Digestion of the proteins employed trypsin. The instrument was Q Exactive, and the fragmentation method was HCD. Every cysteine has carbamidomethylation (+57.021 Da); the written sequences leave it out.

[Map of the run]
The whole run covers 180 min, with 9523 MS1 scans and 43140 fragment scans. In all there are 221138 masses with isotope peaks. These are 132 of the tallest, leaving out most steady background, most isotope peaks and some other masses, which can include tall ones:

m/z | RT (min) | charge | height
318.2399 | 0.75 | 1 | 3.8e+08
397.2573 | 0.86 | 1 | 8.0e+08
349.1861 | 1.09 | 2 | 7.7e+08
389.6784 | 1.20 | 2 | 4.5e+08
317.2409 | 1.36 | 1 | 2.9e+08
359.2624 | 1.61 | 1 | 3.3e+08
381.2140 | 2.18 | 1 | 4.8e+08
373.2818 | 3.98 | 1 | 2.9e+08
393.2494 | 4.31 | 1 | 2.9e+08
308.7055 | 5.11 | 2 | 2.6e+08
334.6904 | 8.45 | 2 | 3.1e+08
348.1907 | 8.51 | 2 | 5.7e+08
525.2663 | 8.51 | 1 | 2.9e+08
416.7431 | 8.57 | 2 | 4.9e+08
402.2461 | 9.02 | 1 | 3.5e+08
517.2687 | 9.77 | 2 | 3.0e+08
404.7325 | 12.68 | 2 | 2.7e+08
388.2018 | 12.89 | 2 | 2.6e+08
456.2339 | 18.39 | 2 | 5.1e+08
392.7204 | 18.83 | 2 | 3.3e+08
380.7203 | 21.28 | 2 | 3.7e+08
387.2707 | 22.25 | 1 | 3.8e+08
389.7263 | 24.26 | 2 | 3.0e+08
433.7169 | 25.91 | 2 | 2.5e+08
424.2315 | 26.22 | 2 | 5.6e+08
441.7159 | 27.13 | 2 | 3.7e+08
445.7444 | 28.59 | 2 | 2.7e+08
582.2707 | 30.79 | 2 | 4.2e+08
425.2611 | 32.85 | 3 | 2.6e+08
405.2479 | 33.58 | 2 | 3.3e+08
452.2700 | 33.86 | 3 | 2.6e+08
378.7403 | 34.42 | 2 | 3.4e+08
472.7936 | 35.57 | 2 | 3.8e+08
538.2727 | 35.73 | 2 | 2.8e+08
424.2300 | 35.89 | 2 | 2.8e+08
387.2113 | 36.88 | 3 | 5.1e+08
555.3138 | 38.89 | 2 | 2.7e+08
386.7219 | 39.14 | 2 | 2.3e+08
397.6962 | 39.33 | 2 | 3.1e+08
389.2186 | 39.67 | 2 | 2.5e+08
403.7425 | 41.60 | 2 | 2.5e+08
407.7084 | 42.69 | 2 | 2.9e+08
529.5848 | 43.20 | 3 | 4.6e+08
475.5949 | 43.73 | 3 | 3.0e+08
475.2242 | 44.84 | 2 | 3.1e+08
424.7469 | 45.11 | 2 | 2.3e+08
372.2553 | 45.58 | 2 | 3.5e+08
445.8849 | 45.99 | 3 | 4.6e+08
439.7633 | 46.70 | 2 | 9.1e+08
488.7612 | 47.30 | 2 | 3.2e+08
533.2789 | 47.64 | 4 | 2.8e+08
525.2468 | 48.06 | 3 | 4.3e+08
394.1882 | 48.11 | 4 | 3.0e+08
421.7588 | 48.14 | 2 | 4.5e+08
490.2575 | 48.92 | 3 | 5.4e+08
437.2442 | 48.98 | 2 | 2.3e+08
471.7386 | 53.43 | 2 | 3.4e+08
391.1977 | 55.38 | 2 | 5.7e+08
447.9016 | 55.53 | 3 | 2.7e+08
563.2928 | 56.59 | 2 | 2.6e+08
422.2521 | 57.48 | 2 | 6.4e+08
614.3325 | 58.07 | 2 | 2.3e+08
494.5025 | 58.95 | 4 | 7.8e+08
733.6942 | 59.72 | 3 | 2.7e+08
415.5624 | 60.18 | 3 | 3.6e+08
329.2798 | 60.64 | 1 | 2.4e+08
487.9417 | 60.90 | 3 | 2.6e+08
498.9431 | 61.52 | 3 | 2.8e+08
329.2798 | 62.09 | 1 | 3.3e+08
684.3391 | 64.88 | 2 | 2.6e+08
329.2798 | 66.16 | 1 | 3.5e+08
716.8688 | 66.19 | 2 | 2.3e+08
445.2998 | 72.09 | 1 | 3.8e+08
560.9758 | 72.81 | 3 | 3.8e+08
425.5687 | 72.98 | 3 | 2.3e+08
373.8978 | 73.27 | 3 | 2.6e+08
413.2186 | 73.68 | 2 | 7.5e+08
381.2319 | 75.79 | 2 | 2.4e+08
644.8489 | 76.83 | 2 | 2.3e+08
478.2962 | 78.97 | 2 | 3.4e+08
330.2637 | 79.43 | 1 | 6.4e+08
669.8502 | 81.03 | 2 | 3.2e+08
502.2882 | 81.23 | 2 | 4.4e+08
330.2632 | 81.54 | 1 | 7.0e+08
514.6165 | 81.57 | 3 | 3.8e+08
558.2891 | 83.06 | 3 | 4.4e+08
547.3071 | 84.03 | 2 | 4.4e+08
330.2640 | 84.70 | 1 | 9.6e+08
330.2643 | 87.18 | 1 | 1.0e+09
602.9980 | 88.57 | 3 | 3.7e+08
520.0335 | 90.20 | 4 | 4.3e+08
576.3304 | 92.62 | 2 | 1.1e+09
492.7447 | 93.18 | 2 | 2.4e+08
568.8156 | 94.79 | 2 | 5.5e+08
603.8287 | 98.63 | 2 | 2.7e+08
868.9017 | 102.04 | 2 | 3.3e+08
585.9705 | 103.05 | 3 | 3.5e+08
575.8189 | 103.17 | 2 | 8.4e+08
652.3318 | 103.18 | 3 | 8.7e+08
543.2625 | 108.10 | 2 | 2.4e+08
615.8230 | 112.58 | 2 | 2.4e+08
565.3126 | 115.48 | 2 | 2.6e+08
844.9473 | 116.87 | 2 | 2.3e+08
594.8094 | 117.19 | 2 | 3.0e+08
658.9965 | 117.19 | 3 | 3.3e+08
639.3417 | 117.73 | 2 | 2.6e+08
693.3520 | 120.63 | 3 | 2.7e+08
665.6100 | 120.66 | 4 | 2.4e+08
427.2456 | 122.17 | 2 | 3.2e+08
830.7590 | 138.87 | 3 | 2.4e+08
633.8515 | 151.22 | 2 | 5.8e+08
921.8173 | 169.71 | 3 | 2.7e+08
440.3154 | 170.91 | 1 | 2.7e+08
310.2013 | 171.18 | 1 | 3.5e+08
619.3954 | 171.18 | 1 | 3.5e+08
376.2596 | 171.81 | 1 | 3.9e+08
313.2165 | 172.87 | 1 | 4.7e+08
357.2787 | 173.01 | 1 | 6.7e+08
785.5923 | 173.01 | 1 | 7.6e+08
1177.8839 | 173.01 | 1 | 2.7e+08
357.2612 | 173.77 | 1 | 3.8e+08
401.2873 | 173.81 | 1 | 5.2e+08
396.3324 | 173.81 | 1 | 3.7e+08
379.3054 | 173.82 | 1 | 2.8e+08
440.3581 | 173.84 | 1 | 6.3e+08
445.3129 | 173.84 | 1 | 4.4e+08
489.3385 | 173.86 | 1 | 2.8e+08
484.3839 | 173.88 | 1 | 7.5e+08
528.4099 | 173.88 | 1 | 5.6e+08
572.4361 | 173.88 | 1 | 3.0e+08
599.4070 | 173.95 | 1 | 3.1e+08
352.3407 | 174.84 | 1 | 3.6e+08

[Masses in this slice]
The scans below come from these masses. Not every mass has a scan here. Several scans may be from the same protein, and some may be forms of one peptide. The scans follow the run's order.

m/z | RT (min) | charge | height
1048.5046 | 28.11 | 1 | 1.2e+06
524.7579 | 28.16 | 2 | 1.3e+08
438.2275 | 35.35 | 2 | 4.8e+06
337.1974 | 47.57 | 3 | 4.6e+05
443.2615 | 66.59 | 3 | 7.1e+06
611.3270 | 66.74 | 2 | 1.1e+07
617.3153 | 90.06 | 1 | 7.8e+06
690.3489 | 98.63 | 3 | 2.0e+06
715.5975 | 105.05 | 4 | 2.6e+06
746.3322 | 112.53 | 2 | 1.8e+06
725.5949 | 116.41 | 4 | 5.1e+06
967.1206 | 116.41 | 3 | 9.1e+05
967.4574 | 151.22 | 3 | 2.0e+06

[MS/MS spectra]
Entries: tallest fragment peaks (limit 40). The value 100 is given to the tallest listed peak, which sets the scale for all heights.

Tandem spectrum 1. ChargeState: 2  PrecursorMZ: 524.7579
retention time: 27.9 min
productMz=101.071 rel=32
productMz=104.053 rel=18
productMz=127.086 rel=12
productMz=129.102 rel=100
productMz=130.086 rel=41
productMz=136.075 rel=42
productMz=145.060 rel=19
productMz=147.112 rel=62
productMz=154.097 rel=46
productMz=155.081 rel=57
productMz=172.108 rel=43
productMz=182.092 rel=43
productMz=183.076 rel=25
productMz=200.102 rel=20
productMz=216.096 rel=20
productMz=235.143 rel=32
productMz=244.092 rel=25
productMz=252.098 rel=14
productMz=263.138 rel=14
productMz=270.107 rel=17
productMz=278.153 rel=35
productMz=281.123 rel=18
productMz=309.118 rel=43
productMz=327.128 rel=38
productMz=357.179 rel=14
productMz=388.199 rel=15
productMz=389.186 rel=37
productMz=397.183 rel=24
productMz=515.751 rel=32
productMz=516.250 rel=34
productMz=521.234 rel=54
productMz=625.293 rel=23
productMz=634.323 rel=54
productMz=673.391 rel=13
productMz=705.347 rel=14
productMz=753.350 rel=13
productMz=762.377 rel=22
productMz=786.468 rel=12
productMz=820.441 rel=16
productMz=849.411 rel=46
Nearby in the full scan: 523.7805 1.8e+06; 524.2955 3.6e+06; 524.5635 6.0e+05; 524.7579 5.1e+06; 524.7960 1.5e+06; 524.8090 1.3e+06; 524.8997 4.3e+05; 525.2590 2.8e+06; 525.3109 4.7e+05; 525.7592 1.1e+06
Best match: QASGALDQMK (confident)
Fragment annotation: 147.112: y(1) | 278.153: y(2) | 521.234: y(4) | 634.323: y(5) | 705.347: y(6) | 762.377: y(7) | 849.411: y(8) | 200.102: b(2) | 129.102: y(1)-H2O | 130.086: y(1)-NH3 | 388.199: y(3)-H2O | 389.186: y(3)-NH3 | 182.092: b(2)-H2O | 183.076: b(2)-NH3 | 270.107: b(3)-NH3 | 327.128: b(4)-NH3 | 397.183: b(5)-H2O | 625.293: b(7)-H2O | 753.350: b(8)-H2O | 101.071: a(1) | 172.108: a(2) | 515.751: precursor-H2O(2+) | 516.250: precursor-NH3(2+) | 145.060: int(SG) | 216.096: int(ASG) | 244.092: int(DQ) | 104.053: immonium M

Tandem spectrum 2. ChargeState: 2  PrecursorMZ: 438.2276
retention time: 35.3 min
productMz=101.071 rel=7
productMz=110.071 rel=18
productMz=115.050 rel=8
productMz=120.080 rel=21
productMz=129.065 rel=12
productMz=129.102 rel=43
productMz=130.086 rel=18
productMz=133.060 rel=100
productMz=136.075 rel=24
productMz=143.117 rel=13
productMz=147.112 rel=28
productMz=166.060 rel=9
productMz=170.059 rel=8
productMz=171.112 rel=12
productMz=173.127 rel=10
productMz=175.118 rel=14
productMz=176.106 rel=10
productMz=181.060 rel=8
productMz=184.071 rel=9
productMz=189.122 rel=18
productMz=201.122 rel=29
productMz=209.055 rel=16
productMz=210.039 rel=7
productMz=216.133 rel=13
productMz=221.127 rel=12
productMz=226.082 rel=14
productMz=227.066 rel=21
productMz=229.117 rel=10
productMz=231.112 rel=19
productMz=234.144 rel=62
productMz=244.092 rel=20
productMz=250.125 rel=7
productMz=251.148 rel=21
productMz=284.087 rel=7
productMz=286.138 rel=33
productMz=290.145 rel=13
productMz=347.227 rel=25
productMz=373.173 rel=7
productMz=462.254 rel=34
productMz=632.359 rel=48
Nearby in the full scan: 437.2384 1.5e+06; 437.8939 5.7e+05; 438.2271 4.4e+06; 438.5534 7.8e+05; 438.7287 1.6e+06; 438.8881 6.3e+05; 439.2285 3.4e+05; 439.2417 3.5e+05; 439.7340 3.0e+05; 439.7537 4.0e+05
Best match: DQGIDLSK (confident)
Fragment annotation: 147.112: y(1) | 234.144: y(2) | 347.227: y(3) | 462.254: y(4) | 632.359: y(6) | 244.092: b(2) | 129.102: y(1)-H2O | 130.086: y(1)-NH3 | 216.133: y(2)-H2O | 226.082: b(2)-H2O | 227.066: b(2)-NH3 | 284.087: b(3)-NH3 | 286.138: int(GID) | 101.071: immonium Q

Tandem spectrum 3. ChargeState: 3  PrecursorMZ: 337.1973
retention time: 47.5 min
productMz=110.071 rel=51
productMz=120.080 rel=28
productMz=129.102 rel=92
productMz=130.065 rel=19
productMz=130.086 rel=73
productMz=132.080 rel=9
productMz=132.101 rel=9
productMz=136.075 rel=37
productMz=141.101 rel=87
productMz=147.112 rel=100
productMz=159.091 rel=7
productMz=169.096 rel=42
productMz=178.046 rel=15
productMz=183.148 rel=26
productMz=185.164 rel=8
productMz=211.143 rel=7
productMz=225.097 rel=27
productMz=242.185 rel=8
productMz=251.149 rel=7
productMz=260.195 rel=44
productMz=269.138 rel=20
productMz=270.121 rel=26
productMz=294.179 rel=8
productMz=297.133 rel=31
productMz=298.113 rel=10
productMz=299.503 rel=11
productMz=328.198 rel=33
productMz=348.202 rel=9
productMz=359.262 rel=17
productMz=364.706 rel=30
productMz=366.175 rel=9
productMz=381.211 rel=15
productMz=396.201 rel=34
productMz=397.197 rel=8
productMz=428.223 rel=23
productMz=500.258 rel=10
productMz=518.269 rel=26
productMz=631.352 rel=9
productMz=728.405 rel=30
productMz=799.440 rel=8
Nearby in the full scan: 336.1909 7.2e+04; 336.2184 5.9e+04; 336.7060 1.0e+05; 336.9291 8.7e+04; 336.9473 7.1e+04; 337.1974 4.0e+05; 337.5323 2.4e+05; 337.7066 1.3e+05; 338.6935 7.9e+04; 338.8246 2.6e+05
Best match: IPAPIHSFK (confident)
Fragment annotation: 147.112: y(1) | 294.179: y(2) | 381.211: y(3) | 518.269: y(4) | 631.352: y(5) | 728.405: y(6) | 364.706: y(6)(2+) | 799.440: y(7) | 299.503: y(8)(3+) | 211.143: b(2) | 129.102: y(1)-H2O | 130.086: y(1)-NH3 | 500.258: y(4)-H2O | 183.148: a(2) | 348.202: int(PIH) | 110.071: immonium H | 120.080: immonium F

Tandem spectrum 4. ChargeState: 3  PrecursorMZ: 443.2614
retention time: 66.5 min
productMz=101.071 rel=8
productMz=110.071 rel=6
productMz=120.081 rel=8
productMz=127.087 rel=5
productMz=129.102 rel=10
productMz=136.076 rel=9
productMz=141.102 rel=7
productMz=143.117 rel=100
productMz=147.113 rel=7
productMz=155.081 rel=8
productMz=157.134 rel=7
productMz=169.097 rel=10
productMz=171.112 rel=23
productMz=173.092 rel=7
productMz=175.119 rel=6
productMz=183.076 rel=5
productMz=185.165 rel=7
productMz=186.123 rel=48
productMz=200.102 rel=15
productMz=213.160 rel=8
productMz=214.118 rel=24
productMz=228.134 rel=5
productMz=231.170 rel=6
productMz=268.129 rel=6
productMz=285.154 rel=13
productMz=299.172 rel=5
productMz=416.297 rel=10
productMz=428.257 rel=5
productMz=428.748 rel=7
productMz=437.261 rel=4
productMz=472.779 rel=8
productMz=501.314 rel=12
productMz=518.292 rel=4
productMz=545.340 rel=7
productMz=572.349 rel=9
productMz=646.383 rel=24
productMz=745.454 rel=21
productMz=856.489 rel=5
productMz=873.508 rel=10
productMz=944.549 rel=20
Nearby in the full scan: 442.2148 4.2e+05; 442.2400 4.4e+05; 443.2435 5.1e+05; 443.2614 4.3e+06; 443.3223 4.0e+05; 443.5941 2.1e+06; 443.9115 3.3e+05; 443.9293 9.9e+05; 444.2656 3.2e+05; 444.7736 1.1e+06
Best match: GLNVAQVTELRK (confident)
Fragment annotation: 147.113: y(1) | 416.297: y(3) | 545.340: y(4) | 646.383: y(5) | 745.454: y(6) | 873.508: y(7) | 437.261: y(7)(2+) | 944.549: y(8) | 472.779: y(8)(2+) | 171.112: b(2) | 285.154: b(3) | 129.102: y(1)-H2O | 856.489: y(7)-NH3 | 428.257: y(7)-H2O(2+) | 428.748: y(7)-NH3(2+) | 268.129: b(3)-NH3 | 143.117: a(2) | 186.123: int(NV-CO) | 200.102: int(AQ) | 214.118: int(NV) | 228.134: int(LN) | 299.172: int(VAQ) | 101.071: immonium Q

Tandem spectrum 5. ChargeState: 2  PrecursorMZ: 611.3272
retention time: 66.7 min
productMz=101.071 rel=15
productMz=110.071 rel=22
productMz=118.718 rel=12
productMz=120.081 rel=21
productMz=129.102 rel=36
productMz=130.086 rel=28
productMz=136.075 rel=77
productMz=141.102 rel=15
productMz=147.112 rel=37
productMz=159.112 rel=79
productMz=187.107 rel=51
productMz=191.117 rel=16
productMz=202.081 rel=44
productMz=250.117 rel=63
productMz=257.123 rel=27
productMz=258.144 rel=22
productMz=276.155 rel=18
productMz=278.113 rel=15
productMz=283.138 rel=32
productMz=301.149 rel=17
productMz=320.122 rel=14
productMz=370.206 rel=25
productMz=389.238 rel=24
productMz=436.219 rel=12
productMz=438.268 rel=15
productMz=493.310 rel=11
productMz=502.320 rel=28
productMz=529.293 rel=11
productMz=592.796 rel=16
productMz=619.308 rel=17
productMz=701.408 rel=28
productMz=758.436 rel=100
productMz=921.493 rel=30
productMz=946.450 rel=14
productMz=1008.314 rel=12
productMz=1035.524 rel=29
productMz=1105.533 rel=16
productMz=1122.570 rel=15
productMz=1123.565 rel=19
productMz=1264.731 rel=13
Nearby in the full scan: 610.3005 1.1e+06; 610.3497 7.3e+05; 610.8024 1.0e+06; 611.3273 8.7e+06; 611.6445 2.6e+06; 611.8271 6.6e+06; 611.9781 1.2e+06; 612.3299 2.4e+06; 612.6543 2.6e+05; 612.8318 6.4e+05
Best match: VSNYGAQLLEK (confident)
Fragment annotation: 147.112: y(1) | 276.155: y(2) | 389.238: y(3) | 502.320: y(4) | 701.408: y(6) | 758.436: y(7) | 921.493: y(8) | 1122.570: y(10) | 187.107: b(2) | 301.149: b(3) | 129.102: y(1)-H2O | 130.086: y(1)-NH3 | 258.144: y(2)-H2O | 1105.533: y(10)-NH3 | 283.138: b(3)-H2O | 159.112: a(2) | 202.081: int(SN) | 250.117: int(NY-CO) | 257.123: int(GAQ) | 278.113: int(NY) | 370.206: int(GAQL) | 101.071: immonium Q | 136.075: immonium Y | 1123.565: y(10) 13C

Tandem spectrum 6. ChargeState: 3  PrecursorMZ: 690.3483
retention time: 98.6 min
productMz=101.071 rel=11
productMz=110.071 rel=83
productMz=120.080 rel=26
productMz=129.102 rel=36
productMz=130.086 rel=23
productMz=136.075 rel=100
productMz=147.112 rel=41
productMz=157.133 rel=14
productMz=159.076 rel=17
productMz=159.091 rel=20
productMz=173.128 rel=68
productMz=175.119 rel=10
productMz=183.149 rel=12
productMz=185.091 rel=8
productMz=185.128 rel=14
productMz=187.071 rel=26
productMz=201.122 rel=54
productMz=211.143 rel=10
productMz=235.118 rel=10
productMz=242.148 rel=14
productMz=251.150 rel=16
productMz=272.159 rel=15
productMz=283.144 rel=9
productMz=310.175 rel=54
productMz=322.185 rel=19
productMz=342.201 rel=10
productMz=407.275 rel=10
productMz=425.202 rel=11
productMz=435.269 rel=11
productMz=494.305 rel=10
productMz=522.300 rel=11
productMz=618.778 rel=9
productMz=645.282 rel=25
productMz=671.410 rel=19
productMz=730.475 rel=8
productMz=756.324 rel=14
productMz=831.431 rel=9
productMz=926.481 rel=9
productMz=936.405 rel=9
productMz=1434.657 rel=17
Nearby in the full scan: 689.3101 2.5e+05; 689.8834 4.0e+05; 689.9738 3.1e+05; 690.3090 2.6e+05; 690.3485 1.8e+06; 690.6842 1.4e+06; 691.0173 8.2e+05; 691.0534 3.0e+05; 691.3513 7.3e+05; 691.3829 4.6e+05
Best match: LSLALHPLNSSYQGYDYK (fairly confident)
Fragment annotation: 147.112: y(1) | 310.175: y(2) | 425.202: y(3) | 645.282: y(5) | 936.405: y(7) | 1434.657: y(12) | 201.122: b(2) | 129.102: y(1)-H2O | 130.086: y(1)-NH3 | 756.324: y(6)-NH3 | 173.128: a(2) | 157.133: int(LA-CO) | 183.149: int(PL-CO) | 185.128: int(LA) | 211.143: int(PL) | 235.118: int(HP) | 251.150: int(LH) | 272.159: int(SLA) | 322.185: int(ALH) | 435.269: int(LALH) | 101.071: immonium Q | 110.071: immonium H | 136.075: immonium Y

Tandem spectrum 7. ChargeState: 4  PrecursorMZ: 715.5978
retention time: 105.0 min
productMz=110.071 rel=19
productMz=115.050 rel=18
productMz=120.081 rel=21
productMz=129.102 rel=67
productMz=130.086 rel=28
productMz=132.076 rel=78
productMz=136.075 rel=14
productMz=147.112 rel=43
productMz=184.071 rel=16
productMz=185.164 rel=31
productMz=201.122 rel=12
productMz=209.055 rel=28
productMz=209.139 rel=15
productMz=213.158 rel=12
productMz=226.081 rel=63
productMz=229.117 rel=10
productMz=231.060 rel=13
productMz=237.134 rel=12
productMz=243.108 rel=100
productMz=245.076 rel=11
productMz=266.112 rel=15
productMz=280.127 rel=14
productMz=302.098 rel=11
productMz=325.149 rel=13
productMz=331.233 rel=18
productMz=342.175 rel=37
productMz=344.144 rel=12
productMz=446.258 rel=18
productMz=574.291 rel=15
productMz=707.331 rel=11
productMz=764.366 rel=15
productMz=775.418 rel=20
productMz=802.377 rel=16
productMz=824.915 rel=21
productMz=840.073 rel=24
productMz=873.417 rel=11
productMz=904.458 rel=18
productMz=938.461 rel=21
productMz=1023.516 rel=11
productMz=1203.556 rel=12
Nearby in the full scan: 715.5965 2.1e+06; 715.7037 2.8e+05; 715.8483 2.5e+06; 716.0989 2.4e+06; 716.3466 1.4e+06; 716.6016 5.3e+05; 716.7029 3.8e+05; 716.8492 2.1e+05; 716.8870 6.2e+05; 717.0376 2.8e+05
Best match: AGAGNAQVYPSSVSASDEKHSKEYNLK with a sodium ion in place of a proton (+21.982 Da); the site is not settled (tentative) or LVIVMNKLDMIDYDEERYNDIEK picked at isotope +1 (doubtful)
The evidence is split between these peptides.
Fragment annotation under the best match: 147.112: y(1) | 129.102: y(1)-H2O | 130.086: y(1)-NH3 | 110.071: immonium H | 136.075: immonium Y

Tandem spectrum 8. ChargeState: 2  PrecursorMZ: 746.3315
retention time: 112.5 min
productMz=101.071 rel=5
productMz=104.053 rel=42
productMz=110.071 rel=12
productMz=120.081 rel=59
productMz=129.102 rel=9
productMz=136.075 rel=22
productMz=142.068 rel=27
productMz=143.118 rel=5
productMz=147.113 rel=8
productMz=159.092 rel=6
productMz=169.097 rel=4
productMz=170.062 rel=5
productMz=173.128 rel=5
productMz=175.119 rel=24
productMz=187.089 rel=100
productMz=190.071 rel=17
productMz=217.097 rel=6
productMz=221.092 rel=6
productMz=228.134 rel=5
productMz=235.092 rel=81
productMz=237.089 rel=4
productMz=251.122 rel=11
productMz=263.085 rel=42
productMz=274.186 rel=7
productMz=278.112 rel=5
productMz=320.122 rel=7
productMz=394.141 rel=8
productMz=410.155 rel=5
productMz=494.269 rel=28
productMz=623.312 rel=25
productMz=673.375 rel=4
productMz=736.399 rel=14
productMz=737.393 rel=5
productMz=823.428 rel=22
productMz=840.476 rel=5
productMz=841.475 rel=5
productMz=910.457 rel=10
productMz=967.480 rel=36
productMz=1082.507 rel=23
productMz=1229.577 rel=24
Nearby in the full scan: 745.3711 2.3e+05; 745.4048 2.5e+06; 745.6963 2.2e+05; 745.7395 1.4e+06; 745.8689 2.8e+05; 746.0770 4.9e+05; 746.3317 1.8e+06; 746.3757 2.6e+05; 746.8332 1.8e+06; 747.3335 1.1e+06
Best match: MMFDGSSIEGYVR (confident)
Fragment annotation: 175.119: y(1) | 274.186: y(2) | 494.269: y(4) | 623.312: y(5) | 736.399: y(6) | 823.428: y(7) | 910.457: y(8) | 967.480: y(9) | 1082.507: y(10) | 1229.577: y(11) | 263.085: b(2) | 410.155: b(3) | 235.092: a(2) | 221.092: int(GY) | 320.122: int(FDG) | 394.141: int(MFD) | 104.053: immonium M | 120.081: immonium F | 136.075: immonium Y

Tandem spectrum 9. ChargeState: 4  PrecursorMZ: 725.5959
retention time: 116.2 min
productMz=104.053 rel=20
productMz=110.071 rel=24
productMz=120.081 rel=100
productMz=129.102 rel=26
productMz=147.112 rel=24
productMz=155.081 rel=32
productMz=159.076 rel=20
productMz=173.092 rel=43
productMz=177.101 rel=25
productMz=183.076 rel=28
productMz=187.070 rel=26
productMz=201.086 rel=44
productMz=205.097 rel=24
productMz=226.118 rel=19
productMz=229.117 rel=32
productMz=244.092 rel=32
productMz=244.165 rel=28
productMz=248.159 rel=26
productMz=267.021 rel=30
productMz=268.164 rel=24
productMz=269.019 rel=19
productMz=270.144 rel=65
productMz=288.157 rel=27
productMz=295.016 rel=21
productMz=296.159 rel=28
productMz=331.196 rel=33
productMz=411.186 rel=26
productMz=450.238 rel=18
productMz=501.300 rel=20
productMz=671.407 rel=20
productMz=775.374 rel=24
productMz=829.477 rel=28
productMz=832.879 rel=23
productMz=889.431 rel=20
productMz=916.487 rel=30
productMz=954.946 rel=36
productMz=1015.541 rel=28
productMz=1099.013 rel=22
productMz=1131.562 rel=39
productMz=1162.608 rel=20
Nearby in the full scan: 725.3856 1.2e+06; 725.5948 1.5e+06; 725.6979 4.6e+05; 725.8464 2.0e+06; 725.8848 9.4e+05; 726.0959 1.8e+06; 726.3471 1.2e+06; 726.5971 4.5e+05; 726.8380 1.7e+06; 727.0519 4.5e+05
Best match: EAIDAGFTSVMIDGSHHPIDENIAMTK (fairly confident)
Fragment annotation: 147.112: y(1) | 248.159: y(2) | 450.238: y(4) | 1131.562: y(10) | 775.374: y(14)(2+) | 832.879: y(15)(2+) | 889.431: y(16)(2+) | 954.946: y(17)(2+) | 201.086: b(2) | 129.102: y(1)-H2O | 183.076: b(2)-H2O | 296.159: b(3)-H2O | 411.186: b(4)-H2O | 173.092: a(2) | 159.076: int(DA-CO) | 177.101: int(GF-CO) | 187.070: int(DA) | 205.097: int(GF) | 229.117: int(ID) | 244.092: int(EN) | 270.144: int(TSV-H2O) | 288.157: int(TSV) | 104.053: immonium M | 110.071: immonium H | 120.081: immonium F

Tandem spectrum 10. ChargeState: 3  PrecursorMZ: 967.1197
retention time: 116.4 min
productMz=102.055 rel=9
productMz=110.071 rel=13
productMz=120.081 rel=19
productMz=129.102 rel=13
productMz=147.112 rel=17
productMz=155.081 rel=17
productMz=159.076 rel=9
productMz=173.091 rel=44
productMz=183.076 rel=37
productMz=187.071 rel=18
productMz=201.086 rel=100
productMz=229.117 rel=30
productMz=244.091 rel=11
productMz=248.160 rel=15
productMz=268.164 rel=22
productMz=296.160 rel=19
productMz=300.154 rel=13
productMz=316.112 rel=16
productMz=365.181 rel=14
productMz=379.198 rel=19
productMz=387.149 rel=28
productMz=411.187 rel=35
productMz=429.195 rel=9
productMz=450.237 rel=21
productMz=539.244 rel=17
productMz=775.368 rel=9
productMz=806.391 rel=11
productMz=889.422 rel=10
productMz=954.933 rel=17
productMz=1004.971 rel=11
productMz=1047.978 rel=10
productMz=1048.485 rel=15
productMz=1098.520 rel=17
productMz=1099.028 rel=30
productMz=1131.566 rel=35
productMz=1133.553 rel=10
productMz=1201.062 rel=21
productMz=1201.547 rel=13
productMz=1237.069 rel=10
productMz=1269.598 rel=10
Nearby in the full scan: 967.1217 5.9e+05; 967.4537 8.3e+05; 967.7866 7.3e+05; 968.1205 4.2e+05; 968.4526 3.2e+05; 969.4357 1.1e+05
The same neutral mass as scan 9, at another charge and at about the same time. Recurring here: that scan's b(2), y(1), y(2), y(4), y(10), y(14)(2+), y(16)(2+) and y(17)(2+).
Best match: EAIDAGFTSVMIDGSHHPIDENIAMTK (fairly confident)
Fragment annotation: 147.112: y(1) | 248.160: y(2) | 379.198: y(3) | 450.237: y(4) | 1131.566: y(10) | 775.368: y(14)(2+) | 889.422: y(16)(2+) | 954.933: y(17)(2+) | 1098.520: y(20)(2+) | 201.086: b(2) | 429.195: b(4) | 129.102: y(1)-H2O | 183.076: b(2)-H2O | 296.160: b(3)-H2O | 411.187: b(4)-H2O | 539.244: b(6)-H2O | 102.055: a(1) | 173.091: a(2) | 159.076: int(DA-CO) | 187.071: int(DA) | 229.117: int(ID) | 244.091: int(EN) | 300.154: int(AID) | 110.071: immonium H | 120.081: immonium F | 1099.028: y(20)(2+) 13C

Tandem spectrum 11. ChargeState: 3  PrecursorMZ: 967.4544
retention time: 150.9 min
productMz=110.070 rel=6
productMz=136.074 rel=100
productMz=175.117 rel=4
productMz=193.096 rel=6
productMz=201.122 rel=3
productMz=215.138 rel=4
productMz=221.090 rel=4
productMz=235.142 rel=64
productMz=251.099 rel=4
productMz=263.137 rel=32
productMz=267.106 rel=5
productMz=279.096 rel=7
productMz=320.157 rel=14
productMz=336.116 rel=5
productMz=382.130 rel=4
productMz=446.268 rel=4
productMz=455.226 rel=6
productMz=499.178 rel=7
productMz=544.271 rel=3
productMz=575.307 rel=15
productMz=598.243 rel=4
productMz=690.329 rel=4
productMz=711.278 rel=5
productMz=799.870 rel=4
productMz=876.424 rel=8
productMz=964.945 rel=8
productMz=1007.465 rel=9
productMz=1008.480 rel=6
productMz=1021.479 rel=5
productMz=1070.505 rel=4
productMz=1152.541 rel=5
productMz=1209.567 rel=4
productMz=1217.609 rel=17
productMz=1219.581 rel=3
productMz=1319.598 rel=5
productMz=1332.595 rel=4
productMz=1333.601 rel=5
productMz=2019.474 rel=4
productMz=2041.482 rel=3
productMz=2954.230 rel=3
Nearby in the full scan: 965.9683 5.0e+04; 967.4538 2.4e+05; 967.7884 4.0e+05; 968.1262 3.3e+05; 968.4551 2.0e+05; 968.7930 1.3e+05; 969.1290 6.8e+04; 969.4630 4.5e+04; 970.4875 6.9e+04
Best match: VYGYDYVLSIEHEDPIMSIDEGLSR (fairly confident)
Fragment annotation: 175.117: y(1) | 1007.465: y(9) | 1217.609: y(11) | 799.870: y(14)(2+) | 1209.567: y(21)(2+) | 1319.598: y(23)(2+) | 263.137: b(2) | 320.157: b(3) | 598.243: b(5) | 544.271: y(5)-NH3 | 235.142: a(2) | 193.096: int(YG-CO) | 201.122: int(LS) | 221.090: int(YG) | 251.099: int(YD-CO) | 267.106: int(EH) | 279.096: int(YD) | 336.116: int(GYD) | 382.130: int(HED) | 499.178: int(YGYD) | 110.070: immonium H | 136.074: immonium Y

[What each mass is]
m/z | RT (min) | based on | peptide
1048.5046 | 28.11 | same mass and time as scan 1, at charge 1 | QASGALDQMK
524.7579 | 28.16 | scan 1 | QASGALDQMK
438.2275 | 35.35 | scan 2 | DQGIDLSK
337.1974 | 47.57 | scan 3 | IPAPIHSFK
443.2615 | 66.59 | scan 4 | GLNVAQVTELRK
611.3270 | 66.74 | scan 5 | VSNYGAQLLEK
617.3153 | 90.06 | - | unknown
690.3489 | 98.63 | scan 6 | LSLALHPLNSSYQGYDYK
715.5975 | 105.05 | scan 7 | AGAGNAQVYPSSVSASDEKHSKEYNLK, carrying a sodium ion in place of a proton (+21.982 Da) at an undetermined site (only a guess)
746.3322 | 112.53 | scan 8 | MMFDGSSIEGYVR
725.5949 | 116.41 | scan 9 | EAIDAGFTSVMIDGSHHPIDENIAMTK
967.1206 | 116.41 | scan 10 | EAIDAGFTSVMIDGSHHPIDENIAMTK
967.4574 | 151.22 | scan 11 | VYGYDYVLSIEHEDPIMSIDEGLSR